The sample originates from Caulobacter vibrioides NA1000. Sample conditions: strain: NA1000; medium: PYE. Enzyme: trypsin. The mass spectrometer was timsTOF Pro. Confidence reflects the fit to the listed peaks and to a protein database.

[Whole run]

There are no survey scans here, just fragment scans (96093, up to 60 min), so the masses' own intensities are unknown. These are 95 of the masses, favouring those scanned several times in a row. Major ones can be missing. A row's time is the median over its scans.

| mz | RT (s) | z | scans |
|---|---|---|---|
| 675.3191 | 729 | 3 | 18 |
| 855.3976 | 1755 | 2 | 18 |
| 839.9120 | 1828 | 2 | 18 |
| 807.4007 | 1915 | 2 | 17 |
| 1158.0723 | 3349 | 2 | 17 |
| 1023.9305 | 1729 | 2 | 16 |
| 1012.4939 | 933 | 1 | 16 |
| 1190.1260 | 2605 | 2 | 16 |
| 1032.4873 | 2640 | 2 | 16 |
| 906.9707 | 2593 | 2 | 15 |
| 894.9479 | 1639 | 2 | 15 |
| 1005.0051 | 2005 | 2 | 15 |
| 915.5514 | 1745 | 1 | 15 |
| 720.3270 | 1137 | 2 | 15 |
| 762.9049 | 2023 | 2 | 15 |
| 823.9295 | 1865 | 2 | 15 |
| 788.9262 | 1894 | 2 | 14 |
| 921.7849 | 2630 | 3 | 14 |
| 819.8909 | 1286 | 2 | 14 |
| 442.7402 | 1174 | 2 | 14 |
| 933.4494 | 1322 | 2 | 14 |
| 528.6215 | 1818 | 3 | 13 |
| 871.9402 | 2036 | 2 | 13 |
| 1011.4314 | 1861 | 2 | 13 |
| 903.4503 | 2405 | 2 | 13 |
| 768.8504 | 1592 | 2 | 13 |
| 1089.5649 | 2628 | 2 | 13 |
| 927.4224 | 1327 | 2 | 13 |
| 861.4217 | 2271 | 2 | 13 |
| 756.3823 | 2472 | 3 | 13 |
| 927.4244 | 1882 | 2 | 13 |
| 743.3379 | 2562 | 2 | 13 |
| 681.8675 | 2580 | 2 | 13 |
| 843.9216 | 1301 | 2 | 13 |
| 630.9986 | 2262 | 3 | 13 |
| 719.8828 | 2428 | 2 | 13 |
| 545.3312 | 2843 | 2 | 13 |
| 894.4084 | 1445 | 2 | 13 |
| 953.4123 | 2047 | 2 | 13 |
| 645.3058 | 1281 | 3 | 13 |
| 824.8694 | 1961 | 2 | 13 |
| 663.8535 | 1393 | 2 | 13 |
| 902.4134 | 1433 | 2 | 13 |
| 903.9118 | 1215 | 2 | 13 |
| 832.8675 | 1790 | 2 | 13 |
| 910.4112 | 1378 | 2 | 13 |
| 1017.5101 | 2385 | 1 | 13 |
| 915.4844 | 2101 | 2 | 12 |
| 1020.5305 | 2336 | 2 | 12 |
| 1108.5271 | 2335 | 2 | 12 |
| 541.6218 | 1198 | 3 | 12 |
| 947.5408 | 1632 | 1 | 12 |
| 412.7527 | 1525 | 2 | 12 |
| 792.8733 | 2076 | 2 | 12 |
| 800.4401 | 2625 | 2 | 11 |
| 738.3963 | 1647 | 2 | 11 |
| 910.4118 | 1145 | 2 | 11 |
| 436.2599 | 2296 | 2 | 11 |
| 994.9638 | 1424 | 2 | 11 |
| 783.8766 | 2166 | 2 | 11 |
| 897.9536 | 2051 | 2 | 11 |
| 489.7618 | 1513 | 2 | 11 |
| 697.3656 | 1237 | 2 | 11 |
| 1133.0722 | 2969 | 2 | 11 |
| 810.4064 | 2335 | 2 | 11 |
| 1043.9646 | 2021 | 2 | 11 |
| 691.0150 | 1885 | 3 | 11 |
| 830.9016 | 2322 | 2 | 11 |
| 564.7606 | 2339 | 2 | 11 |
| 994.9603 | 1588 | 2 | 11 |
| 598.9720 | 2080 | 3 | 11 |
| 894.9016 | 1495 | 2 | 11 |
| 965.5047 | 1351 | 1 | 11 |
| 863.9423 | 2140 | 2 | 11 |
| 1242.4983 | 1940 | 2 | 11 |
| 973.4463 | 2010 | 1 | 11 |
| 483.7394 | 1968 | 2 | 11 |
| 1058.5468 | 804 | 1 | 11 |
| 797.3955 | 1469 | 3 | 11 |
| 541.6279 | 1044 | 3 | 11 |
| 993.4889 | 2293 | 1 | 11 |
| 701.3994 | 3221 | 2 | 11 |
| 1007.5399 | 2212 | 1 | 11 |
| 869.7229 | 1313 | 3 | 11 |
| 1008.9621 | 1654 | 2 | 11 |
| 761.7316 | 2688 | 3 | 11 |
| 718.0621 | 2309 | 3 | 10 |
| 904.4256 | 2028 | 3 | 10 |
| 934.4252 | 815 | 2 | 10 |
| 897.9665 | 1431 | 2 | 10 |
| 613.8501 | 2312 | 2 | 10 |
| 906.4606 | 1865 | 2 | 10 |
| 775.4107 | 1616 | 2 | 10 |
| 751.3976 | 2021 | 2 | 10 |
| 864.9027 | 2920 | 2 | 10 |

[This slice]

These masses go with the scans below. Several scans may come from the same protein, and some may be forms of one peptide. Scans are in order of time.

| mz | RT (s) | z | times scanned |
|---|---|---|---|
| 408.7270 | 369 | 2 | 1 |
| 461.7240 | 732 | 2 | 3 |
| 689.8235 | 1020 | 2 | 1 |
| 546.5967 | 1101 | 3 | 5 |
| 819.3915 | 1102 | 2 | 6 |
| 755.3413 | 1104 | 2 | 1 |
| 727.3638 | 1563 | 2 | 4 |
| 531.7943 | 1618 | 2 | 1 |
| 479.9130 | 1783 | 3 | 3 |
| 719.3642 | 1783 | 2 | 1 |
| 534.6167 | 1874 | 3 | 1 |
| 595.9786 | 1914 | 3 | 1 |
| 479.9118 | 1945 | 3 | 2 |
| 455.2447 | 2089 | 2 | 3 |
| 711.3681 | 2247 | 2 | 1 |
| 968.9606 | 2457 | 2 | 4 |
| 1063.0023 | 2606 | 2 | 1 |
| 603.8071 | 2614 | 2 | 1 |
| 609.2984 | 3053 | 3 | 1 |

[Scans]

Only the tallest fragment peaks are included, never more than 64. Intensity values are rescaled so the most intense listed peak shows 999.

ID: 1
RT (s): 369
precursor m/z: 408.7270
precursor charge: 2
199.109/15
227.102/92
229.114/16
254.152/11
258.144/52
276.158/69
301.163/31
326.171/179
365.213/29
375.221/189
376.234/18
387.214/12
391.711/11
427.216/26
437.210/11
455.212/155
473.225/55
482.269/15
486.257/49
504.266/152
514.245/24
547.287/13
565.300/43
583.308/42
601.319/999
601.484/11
Suggested sequence: SKPEVEK (very strong)
Source protein: Cytochrome c2 (CCNA_03030, A0A0H3CC26)
Assignments:
m/z 199.11: b2-NH3
m/z 227.10: internal PE
m/z 258.14: y2-H2O
m/z 276.16: y2
m/z 301.16: y5^2
m/z 326.17: internal PEV
m/z 365.21: y6^2
m/z 375.22: y3
m/z 455.21: internal PEVE
m/z 486.26: y4-H2O
m/z 504.27: y4
m/z 583.31: y5-H2O
m/z 601.32: y5

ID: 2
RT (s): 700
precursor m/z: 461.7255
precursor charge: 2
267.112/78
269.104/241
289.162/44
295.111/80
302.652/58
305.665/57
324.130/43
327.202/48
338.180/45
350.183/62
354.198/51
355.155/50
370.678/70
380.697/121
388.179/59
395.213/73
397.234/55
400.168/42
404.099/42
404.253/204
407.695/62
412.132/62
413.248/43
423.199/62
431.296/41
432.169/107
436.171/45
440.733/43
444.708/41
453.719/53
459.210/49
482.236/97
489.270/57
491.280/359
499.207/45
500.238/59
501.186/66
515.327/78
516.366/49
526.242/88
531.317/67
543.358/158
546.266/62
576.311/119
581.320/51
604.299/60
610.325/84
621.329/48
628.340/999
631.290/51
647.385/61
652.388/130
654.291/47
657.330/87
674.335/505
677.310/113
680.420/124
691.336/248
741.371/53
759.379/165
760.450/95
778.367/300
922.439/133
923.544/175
Suggested sequence: YMHSLGSK (strong)
Source protein: Cytochrome c2 (CCNA_03030, A0A0H3CC26)
Assignments:
m/z 267.11: a2
m/z 295.11: b2
m/z 305.67: y6-H2O^2
m/z 338.18: internal HSL
m/z 404.25: y4
m/z 432.17: b3
m/z 491.28: y5
m/z 501.19: b4-H2O
m/z 610.33: y6-H2O
m/z 628.34: y6
m/z 741.37: y7-H2O
m/z 759.38: y7
m/z 922.44: precursor

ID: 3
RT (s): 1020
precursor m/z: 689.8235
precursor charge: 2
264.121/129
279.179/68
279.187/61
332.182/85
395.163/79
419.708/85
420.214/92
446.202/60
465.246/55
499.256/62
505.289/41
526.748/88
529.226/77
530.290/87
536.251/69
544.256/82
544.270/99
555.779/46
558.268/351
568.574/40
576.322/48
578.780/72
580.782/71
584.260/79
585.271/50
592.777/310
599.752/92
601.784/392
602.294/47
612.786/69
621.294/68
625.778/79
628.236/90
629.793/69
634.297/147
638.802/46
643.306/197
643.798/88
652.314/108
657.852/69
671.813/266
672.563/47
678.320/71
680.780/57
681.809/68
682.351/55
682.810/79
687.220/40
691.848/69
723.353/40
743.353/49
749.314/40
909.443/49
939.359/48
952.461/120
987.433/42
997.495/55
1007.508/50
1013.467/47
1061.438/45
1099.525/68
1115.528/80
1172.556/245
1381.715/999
Suggested sequence: KPAAHADFNYSTG (very strong)
Source protein: Cytochrome c2 (CCNA_03030, A0A0H3CC26)
Assignments:
m/z 264.12: y3
m/z 279.18: b3-H2O
m/z 419.71: b8^2
m/z 505.29: b5
m/z 558.27: b10^2
m/z 576.32: b6
m/z 592.78: b11-H2O^2
m/z 601.78: b11^2
m/z 625.78: y12^2
m/z 643.31: b12-H2O^2
m/z 643.80: b12-NH3^2
m/z 652.31: b12^2
m/z 952.46: b9
m/z 1115.53: b10

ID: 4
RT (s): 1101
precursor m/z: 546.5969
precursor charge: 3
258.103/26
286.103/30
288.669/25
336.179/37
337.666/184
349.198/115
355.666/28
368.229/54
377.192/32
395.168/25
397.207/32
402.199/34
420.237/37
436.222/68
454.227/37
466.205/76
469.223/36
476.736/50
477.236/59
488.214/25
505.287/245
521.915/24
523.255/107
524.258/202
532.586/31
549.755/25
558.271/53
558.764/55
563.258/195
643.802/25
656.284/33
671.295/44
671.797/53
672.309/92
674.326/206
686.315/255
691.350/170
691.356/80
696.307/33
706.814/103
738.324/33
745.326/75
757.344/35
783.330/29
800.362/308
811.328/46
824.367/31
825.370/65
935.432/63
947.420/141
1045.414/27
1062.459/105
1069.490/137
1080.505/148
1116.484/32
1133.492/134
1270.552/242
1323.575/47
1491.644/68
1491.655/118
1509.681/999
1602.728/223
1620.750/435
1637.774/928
Relative to scan 3, this peptide measures about 259.14 Da heavier. The peaks in common include that scan's b5 and b10^2. Moved by the same mass: that scan's y3 to 523.26 (y5 here).
Suggested sequence: KPAAHADFNYSTGMK (very strong)
Source protein: Cytochrome c2 (CCNA_03030, A0A0H3CC26)
Assignments:
m/z 288.67: b6^2
m/z 337.67: b7-NH3^2
m/z 368.23: b4
m/z 377.19: internal PAAH
m/z 395.17: internal AHAD
m/z 436.22: y4
m/z 476.74: b9^2
m/z 477.24: b9^2 isotope
m/z 505.29: b5
m/z 523.26: y5
m/z 549.76: b10-NH3^2
m/z 558.27: b10^2
m/z 563.26: internal PAAHAD
m/z 643.80: b12-NH3^2
m/z 671.30: y12^2
m/z 671.80: y12^2 isotope
m/z 672.31: b13-NH3^2
m/z 674.33: b7-NH3
m/z 686.32: y6
m/z 691.35: b7
m/z 706.81: y13^2
m/z 783.33: y7-NH3
m/z 800.36: y7
m/z 935.43: b9-NH3
m/z 947.42: y8
m/z 1045.41: y9-NH3
m/z 1062.46: y9
m/z 1116.48: y10-NH3
m/z 1133.49: y10
m/z 1270.55: y11
m/z 1323.58: y12-H2O
m/z 1491.66: b14
m/z 1509.68: y14
m/z 1637.77: precursor

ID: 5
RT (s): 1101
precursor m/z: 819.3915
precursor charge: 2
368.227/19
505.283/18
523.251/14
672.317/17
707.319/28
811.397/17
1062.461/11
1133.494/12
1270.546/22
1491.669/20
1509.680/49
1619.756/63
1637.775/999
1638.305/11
Same neutral mass as scan 4, at another charge and at about the same time. Shared peaks include scan 4's b4, b5, b14, y5, y9, y10, y11 and y14.
Suggested sequence: KPAAHADFNYSTGMK (strong)
Source protein: Cytochrome c2 (CCNA_03030, A0A0H3CC26)
Assignments:
m/z 368.23: b4
m/z 505.28: b5
m/z 523.25: y5
m/z 672.32: b13-NH3^2
m/z 1062.46: y9
m/z 1133.49: y10
m/z 1270.55: y11
m/z 1491.67: b14
m/z 1509.68: y14
m/z 1637.78: precursor

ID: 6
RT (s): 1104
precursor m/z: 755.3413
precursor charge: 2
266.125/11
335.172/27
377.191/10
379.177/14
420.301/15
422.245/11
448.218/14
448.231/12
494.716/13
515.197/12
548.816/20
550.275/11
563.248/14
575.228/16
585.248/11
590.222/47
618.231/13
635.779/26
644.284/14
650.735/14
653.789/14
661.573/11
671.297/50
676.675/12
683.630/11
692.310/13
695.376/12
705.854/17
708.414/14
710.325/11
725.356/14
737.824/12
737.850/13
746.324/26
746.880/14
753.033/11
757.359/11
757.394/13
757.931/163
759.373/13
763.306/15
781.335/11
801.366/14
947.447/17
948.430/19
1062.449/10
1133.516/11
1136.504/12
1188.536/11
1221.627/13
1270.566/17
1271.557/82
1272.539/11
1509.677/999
Against scan 5, this peptide measures about 128.10 Da lighter. Shared peaks include that scan's y9 and y11. Shifted by that mass: that scan's b5 to 377.19 (b4 here).
Suggested sequence: PAAHADFNYSTGMK (strong)
Source protein: Cytochrome c2 (CCNA_03030, A0A0H3CC26)
Assignments:
m/z 335.17: y3
m/z 377.19: b4
m/z 448.23: b5
m/z 563.25: b6
m/z 635.78: y11^2
m/z 671.30: y12^2
m/z 692.31: b7-H2O
m/z 710.33: b7
m/z 746.32: precursor-H2O^2
m/z 947.45: y8
m/z 1062.45: y9
m/z 1270.57: y11
m/z 1509.68: precursor

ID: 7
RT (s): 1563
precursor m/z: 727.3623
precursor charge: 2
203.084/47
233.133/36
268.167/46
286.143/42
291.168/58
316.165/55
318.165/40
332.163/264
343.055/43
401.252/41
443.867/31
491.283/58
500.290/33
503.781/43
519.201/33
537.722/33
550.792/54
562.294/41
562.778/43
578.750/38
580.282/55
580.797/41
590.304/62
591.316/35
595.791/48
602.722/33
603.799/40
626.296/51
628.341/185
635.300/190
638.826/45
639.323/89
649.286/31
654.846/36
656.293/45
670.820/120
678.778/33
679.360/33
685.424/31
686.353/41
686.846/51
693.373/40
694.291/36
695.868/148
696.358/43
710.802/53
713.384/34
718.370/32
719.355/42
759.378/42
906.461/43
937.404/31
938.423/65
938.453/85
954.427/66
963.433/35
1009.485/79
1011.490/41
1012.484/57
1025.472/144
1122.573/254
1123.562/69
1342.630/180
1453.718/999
Compared with scan 2, the neutral mass is about 531.27 Da heavier. The peaks in common include scan 2's y5 and y6. Moved by the same mass: scan 2's b3 to 963.43 (b8 here).
Suggested sequence: IAM[Oxidation]IAYM[Oxidation]HSLGSK (very strong)
Source protein: Cytochrome c2 (CCNA_03030, A0A0H3CC26)
Assignments:
m/z 268.17: b3-CH4SO
m/z 291.17: y3
m/z 332.16: b3
m/z 491.28: y5
m/z 519.20: internal AYM[Oxidation]H
m/z 626.30: y11-H2O^2
m/z 628.34: y6
m/z 635.30: y11^2
m/z 638.83: y12-CH4SO^2
m/z 670.82: y12^2
m/z 679.36: b6
m/z 718.37: precursor-H2O^2
m/z 938.45: y8
m/z 963.43: b8
m/z 1009.49: y9
m/z 1122.57: y10
m/z 1453.72: precursor

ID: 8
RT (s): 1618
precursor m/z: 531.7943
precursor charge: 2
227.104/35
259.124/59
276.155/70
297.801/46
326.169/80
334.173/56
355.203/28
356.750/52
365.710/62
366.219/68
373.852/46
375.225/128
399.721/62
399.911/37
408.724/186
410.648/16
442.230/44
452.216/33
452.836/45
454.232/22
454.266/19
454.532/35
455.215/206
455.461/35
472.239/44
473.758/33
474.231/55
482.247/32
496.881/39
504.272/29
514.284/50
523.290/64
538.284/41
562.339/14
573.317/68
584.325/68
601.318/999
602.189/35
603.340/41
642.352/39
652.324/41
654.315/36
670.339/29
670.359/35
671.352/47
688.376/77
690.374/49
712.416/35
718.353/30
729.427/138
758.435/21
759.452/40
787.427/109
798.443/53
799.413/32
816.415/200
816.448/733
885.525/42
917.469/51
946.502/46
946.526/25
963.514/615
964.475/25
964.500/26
Against scan 1, the neutral mass is about 246.13 Da heavier. Recurring here: scan 1's y2, y3, y4 and y5.
Suggested sequence: VFSKPEVEK (very strong)
Source protein: Cytochrome c2 (CCNA_03030, A0A0H3CC26)
Assignments:
m/z 227.10: internal PE
m/z 259.12: y2-NH3
m/z 276.16: y2
m/z 326.17: internal PEV
m/z 334.17: b3
m/z 375.23: y3
m/z 399.72: y7-H2O^2
m/z 408.72: y7^2
m/z 442.23: internal SKPE
m/z 454.27: internal KPEV
m/z 455.22: internal PEVE
m/z 504.27: y4
m/z 523.29: precursor-NH3^2
m/z 601.32: y5
m/z 670.36: b6-H2O
m/z 671.35: b6-NH3
m/z 688.38: b6
m/z 729.43: y6
m/z 787.43: b7
m/z 798.44: y7-H2O
m/z 799.41: y7-NH3
m/z 816.45: y7
m/z 946.50: y8-NH3
m/z 963.51: y8

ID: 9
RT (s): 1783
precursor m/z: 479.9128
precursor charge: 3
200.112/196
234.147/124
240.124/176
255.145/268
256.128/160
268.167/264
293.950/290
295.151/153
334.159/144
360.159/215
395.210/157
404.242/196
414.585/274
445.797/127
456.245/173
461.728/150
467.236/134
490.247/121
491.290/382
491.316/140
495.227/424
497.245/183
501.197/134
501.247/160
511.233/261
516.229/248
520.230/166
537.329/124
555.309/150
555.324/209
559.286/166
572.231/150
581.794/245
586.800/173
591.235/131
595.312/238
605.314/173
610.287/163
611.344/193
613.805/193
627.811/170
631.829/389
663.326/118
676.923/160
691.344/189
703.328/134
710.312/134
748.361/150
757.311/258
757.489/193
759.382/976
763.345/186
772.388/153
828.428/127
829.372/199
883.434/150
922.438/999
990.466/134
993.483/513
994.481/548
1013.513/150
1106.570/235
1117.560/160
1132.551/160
Relative to scan 7, this peptide measures about 15.99 Da lighter. Shared peaks include that scan's y5. Shifted by that mass: that scan's y9 to 993.48, y10 to 1106.57.
Suggested sequence: IAM[Oxidation]IAYMHSLGSK (very strong)
Source protein: Cytochrome c2 (CCNA_03030, A0A0H3CC26)
Assignments:
m/z 234.15: y2
m/z 268.17: b3-CH4SO
m/z 461.73: y8^2
m/z 491.29: y5
m/z 495.23: internal M[Oxidation]IAY
m/z 497.25: y9^2
m/z 759.38: y7
m/z 922.44: y8
m/z 993.48: y9
m/z 994.48: y9 isotope
m/z 1106.57: y10

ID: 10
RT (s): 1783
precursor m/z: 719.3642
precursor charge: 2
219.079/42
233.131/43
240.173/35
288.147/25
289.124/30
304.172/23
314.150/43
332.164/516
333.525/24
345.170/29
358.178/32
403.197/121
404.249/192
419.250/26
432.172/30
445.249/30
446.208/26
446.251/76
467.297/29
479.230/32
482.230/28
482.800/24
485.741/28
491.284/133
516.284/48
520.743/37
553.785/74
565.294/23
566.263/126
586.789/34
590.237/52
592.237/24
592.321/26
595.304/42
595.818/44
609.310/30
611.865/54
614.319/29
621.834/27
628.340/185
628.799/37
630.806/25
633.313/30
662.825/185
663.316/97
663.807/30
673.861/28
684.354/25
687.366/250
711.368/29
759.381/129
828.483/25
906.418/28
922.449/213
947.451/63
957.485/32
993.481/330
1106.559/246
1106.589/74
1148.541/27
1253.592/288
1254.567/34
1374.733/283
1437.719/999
The same neutral mass as scan 9, in a different charge state and at about the same time. Recurring here: scan 9's y5, y7, y8, y9 and y10.
Suggested sequence: IAM[Oxidation]IAYMHSLGSK (very strong)
Source protein: Cytochrome c2 (CCNA_03030, A0A0H3CC26)
Assignments:
m/z 219.08: internal AM[Oxidation]
m/z 304.17: a3
m/z 314.15: b3-H2O
m/z 332.16: b3
m/z 404.25: y4
m/z 432.17: internal YMH
m/z 445.25: b4
m/z 479.23: internal IAYM
m/z 491.28: y5
m/z 516.28: b5
m/z 553.79: y10^2
m/z 628.34: y6
m/z 662.83: y12^2
m/z 687.37: precursor-CH4SO^2
m/z 759.38: y7
m/z 922.45: y8
m/z 947.45: b8
m/z 993.48: y9
m/z 1106.56: y10
m/z 1253.59: y11
m/z 1437.72: precursor

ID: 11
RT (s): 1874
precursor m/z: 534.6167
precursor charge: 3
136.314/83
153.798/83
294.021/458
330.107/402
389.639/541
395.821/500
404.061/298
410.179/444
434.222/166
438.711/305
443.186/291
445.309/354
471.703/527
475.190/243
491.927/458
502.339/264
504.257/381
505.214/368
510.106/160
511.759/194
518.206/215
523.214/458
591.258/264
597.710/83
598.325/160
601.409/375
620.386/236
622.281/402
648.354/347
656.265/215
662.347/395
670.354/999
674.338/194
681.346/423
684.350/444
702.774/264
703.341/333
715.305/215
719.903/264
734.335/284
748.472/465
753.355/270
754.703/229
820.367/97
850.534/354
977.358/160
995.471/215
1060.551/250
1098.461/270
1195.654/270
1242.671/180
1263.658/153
Suggested sequence: YVSGTNMTFVGLKK[Carbamidomethyl] (weak) or YVSGTNMTFVGLK[Carbamidomethyl]K (very weak)
The doubt is over which residue is modified.
Source protein: Cytochrome c2 (CCNA_03030, A0A0H3CC26), if the peptide is right
Assignments (first sequence):
m/z 445.31: y3
m/z 502.34: y4
m/z 598.33: y10^2
m/z 601.41: y5
m/z 622.28: b6
m/z 670.35: y12^2
m/z 719.90: y13^2
m/z 748.47: y6
m/z 1195.65: y10

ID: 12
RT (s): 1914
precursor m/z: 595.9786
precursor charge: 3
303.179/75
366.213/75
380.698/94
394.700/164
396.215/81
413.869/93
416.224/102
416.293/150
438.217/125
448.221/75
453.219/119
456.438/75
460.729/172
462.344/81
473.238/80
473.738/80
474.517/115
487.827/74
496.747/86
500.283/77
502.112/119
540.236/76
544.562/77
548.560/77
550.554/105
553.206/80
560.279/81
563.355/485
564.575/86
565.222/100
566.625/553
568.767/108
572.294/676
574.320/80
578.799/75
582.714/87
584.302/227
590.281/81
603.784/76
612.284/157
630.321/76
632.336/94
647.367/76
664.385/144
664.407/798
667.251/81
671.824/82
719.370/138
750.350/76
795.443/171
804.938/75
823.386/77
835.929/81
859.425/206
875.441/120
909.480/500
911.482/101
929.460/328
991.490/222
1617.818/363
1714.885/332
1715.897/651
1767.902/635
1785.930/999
Suggested sequence: AP[Oxidation]GKYVSGTNMTFVGLK (very strong)
Source protein: Cytochrome c2 (CCNA_03030, A0A0H3CC26)
Assignments:
m/z 416.29: y4
m/z 563.36: y5
m/z 603.78: b12-NH3^2
m/z 612.28: b12^2
m/z 632.34: b6
m/z 647.37: y6-NH3
m/z 664.41: y6
m/z 719.37: b7
m/z 795.44: y7
m/z 859.43: b9-H2O
m/z 909.48: y8
m/z 991.49: b10
m/z 1714.89: y16
m/z 1715.90: y16 isotope
m/z 1785.93: precursor

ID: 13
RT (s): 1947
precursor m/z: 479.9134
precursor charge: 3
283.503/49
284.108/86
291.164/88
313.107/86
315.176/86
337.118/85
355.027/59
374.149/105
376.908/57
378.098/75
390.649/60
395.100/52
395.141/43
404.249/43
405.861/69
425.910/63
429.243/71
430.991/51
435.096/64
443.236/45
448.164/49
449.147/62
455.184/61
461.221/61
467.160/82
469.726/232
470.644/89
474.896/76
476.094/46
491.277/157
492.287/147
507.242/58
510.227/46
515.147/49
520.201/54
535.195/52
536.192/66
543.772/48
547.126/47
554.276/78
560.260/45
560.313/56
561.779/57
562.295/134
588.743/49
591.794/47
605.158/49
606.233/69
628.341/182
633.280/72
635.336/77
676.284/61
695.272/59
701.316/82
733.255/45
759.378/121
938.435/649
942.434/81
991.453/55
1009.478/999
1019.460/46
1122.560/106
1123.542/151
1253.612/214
Same neutral mass as scan 10, at another charge, but 3 min later. A modification may sit on another residue here, which would move the fragments between the two sites. Recurring here: that scan's y4, y5, y6 and y11.
Suggested sequence: IAMIAYM[Oxidation]HSLGSK (very strong)
Source protein: Cytochrome c2 (CCNA_03030, A0A0H3CC26)
Assignments:
m/z 291.16: y3
m/z 404.25: y4
m/z 448.16: internal YM[Oxidation]H
m/z 469.73: y8^2
m/z 491.28: y5
m/z 535.20: internal YM[Oxidation]HS
m/z 561.78: y10^2
m/z 628.34: y6
m/z 938.44: y8
m/z 991.45: y9-H2O
m/z 1009.48: y9
m/z 1122.56: y10
m/z 1253.61: y11

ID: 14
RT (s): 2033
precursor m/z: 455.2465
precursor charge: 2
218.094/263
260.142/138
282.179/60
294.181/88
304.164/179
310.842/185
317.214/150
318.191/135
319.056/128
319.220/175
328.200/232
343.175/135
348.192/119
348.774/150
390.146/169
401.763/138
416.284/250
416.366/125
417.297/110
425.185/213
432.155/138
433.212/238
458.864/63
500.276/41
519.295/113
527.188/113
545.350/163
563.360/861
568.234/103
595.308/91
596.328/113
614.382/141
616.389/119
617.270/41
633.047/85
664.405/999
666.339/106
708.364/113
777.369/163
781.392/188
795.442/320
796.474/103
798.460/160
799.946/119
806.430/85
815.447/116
Against scan 12, the neutral mass is about 876.44 Da lighter. The peaks in common include scan 12's y4, y5, y6 and y7.
Suggested sequence: NMTFVGLK (very strong)
Source protein: Cytochrome c2 (CCNA_03030, A0A0H3CC26)
Assignments:
m/z 218.09: a2
m/z 282.18: y5^2
m/z 304.16: internal FVG
m/z 317.21: y3
m/z 348.19: internal TFV
m/z 416.28: y4
m/z 563.36: y5
m/z 664.41: y6
m/z 795.44: y7

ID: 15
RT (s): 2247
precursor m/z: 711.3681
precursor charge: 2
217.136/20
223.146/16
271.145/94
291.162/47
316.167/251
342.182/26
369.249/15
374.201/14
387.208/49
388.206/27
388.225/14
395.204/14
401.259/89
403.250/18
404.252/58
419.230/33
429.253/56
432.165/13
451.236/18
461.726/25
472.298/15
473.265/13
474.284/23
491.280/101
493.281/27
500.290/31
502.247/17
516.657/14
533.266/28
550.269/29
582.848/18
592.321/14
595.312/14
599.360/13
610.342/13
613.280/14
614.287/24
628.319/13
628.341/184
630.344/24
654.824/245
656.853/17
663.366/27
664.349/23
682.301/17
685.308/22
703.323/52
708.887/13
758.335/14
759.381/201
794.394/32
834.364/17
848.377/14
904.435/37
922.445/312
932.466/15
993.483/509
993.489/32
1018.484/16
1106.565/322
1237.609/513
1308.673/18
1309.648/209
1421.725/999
Compared with scan 10, the neutral mass is about 15.99 Da lighter. The peaks in common include scan 10's y4, y5, y6, y7, y8, y9 and y10. Shifted by that mass, divided by the ion's charge: that scan's b3 to 316.17, b4 to 429.25, b5 to 500.29, y11 to 1237.61, y12^2 to 654.82.
Suggested sequence: IAMIAYMHSLGSK (very strong)
Source protein: Cytochrome c2 (CCNA_03030, A0A0H3CC26)
Assignments:
m/z 316.17: b3
m/z 387.21: internal AMIA
m/z 395.20: internal HSLG
m/z 401.26: a4
m/z 404.25: y4
m/z 429.25: b4
m/z 461.73: y8^2
m/z 472.30: a5
m/z 491.28: y5
m/z 500.29: b5
m/z 628.34: y6
m/z 654.82: y12^2
m/z 759.38: y7
m/z 794.39: b7
m/z 904.44: y8-H2O
m/z 922.45: y8
m/z 993.48: y9
m/z 1018.48: b9
m/z 1106.57: y10
m/z 1237.61: y11
m/z 1421.73: precursor

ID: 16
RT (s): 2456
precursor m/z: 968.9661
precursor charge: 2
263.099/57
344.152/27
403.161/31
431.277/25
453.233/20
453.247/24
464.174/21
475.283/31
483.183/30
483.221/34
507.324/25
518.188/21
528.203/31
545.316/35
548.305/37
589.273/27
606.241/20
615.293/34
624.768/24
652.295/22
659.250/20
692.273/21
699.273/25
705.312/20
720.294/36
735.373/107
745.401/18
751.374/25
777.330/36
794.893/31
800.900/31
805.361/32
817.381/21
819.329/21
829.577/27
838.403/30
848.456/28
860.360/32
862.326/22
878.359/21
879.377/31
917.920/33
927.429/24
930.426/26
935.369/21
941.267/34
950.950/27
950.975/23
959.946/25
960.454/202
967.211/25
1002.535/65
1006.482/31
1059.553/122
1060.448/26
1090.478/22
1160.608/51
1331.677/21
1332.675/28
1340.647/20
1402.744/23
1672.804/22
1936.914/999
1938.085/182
Suggested sequence: FDASNANGTGPGLW[Trp->Kynurenin]DVVGR (very weak)
Source protein: Cytochrome c2 (CCNA_03030, A0A0H3CC26), if the peptide is right
Assignments:
m/z 263.10: b2
m/z 344.15: internal ASNA
m/z 403.16: b4-H2O
m/z 518.19: b5-NH3
m/z 606.24: b6
m/z 720.29: b7
m/z 735.37: y6
m/z 777.33: b8
m/z 848.46: y7
m/z 860.36: b9-H2O
m/z 878.36: b9
m/z 935.37: b10
m/z 959.95: precursor-H2O^2
m/z 960.45: precursor-NH3^2
m/z 1002.54: y9
m/z 1059.55: y10
m/z 1160.61: y11
m/z 1331.68: y13
m/z 1332.68: y13 isotope
m/z 1936.91: precursor

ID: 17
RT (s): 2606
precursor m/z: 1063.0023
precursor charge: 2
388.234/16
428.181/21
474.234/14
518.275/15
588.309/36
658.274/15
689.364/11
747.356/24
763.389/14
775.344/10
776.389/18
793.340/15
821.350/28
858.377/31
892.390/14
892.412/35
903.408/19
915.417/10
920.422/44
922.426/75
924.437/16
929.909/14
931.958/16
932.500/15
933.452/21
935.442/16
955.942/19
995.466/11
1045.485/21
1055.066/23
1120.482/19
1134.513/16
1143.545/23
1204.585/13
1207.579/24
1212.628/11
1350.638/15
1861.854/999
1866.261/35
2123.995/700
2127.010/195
Suggested sequence: unknown
Seems to contain ions of: YVPGGTDMVAELDSTAENVR, charge 2, m/z 1062.50; its peaks: b5 474.23, y5 588.31, y7 776.39, b8 821.35, b9 920.42, y11 1204.59, y18 1861.85

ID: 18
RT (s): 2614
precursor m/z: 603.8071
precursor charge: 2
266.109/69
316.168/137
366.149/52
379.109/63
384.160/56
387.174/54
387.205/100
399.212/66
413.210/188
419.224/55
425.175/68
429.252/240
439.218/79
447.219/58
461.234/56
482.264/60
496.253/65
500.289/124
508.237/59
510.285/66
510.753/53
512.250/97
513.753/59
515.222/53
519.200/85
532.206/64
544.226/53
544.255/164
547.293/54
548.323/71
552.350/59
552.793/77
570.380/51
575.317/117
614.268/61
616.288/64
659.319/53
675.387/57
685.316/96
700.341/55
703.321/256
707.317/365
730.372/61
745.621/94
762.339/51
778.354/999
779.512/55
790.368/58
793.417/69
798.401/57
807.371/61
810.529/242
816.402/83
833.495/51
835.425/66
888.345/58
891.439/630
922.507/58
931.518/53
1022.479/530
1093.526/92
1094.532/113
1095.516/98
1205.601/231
Relative to scan 15, this peptide measures about 215.12 Da lighter. Recurring here: that scan's b3, b4 and b5. Shifted by that mass: scan 15's y6 to 413.21 (y4 here), y7 to 544.26 (y5 here), y8 to 707.32 (y6 here), y9 to 778.35 (y7 here), y10 to 891.44 (y8 here).
Suggested sequence: IAMIAYMHSLG (very strong)
Source protein: Cytochrome c2 (CCNA_03030, A0A0H3CC26)
Assignments:
m/z 316.17: b3
m/z 366.15: internal AYM
m/z 387.21: internal AMIA
m/z 413.21: y4
m/z 429.25: b4
m/z 500.29: b5
m/z 519.20: internal YMHS
m/z 544.26: y5
m/z 707.32: y6
m/z 778.35: y7
m/z 891.44: y8
m/z 1022.48: y9

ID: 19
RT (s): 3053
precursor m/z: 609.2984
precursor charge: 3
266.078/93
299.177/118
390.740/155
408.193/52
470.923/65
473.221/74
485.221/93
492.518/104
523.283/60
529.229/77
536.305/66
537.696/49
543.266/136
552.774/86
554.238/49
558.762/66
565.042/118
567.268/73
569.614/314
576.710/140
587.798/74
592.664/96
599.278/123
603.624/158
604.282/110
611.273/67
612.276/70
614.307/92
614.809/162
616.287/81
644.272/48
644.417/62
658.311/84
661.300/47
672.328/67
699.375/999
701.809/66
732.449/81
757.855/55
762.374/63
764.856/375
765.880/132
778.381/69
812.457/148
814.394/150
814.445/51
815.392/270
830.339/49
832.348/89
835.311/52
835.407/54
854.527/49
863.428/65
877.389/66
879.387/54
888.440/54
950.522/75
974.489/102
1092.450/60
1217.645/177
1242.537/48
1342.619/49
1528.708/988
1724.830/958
Suggested sequence: TPVWDYDHLYEFLK (very strong)
Source protein: Cytochrome c2 (CCNA_03030, A0A0H3CC26)
Assignments:
m/z 536.31: y4
m/z 543.27: y12^3
m/z 599.28: b5
m/z 603.62: precursor-NH3^3
m/z 614.31: y9^2
m/z 661.30: internal PVWDY
m/z 699.38: y5
m/z 764.86: y11^2
m/z 812.46: y6
m/z 814.39: y12^2
m/z 877.39: b7
m/z 1342.62: y10
m/z 1528.71: y11
m/z 1724.83: y13

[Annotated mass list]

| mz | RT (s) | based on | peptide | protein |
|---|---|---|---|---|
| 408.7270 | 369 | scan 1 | SKPEVEK | Cytochrome c2 (A0A0H3CC26) |
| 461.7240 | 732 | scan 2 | YMHSLGSK | Cytochrome c2 (A0A0H3CC26) |
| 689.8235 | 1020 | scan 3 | KPAAHADFNYSTG | Cytochrome c2 (A0A0H3CC26) |
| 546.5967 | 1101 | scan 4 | KPAAHADFNYSTGMK | Cytochrome c2 (A0A0H3CC26) |
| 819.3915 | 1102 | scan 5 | KPAAHADFNYSTGMK | Cytochrome c2 (A0A0H3CC26) |
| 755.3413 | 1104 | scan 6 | PAAHADFNYSTGMK | Cytochrome c2 (A0A0H3CC26) |
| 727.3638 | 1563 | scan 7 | IAM[Oxidation]IAYM[Oxidation]HSLGSK | Cytochrome c2 (A0A0H3CC26) |
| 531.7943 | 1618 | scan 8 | VFSKPEVEK | Cytochrome c2 (A0A0H3CC26) |
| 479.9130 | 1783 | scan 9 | IAM[Oxidation]IAYMHSLGSK | Cytochrome c2 (A0A0H3CC26) |
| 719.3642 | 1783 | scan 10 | IAM[Oxidation]IAYMHSLGSK | Cytochrome c2 (A0A0H3CC26) |
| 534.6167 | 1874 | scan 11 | YVSGTNMTFVGLKK[Carbamidomethyl] (only a guess) | Cytochrome c2 (A0A0H3CC26), if the peptide is right |
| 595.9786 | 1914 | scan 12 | AP[Oxidation]GKYVSGTNMTFVGLK | Cytochrome c2 (A0A0H3CC26) |
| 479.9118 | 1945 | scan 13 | IAMIAYM[Oxidation]HSLGSK | Cytochrome c2 (A0A0H3CC26) |
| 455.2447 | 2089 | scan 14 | NMTFVGLK | Cytochrome c2 (A0A0H3CC26) |
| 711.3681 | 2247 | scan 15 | IAMIAYMHSLGSK | Cytochrome c2 (A0A0H3CC26) |
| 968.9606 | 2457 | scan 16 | FDASNANGTGPGLW[Trp->Kynurenin]DVVGR (only a guess) | Cytochrome c2 (A0A0H3CC26), if the peptide is right |
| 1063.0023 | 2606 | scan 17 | unlabelled | - |
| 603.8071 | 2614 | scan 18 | IAMIAYMHSLG | Cytochrome c2 (A0A0H3CC26) |
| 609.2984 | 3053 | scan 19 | TPVWDYDHLYEFLK | Cytochrome c2 (A0A0H3CC26) |

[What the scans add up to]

- Scans 1, 2, 3, 4, 5, 6, 7, 8, 9, 10, 12, 13, 14, 15, 18 and 19: 11 peptides of Cytochrome c2 (CCNA_03030, A0A0H3CC26). These scans cover residues 30-38, 106-120, 126-156 and 162-174 of its 228 residues. Scans 11 and 16 may belong here too.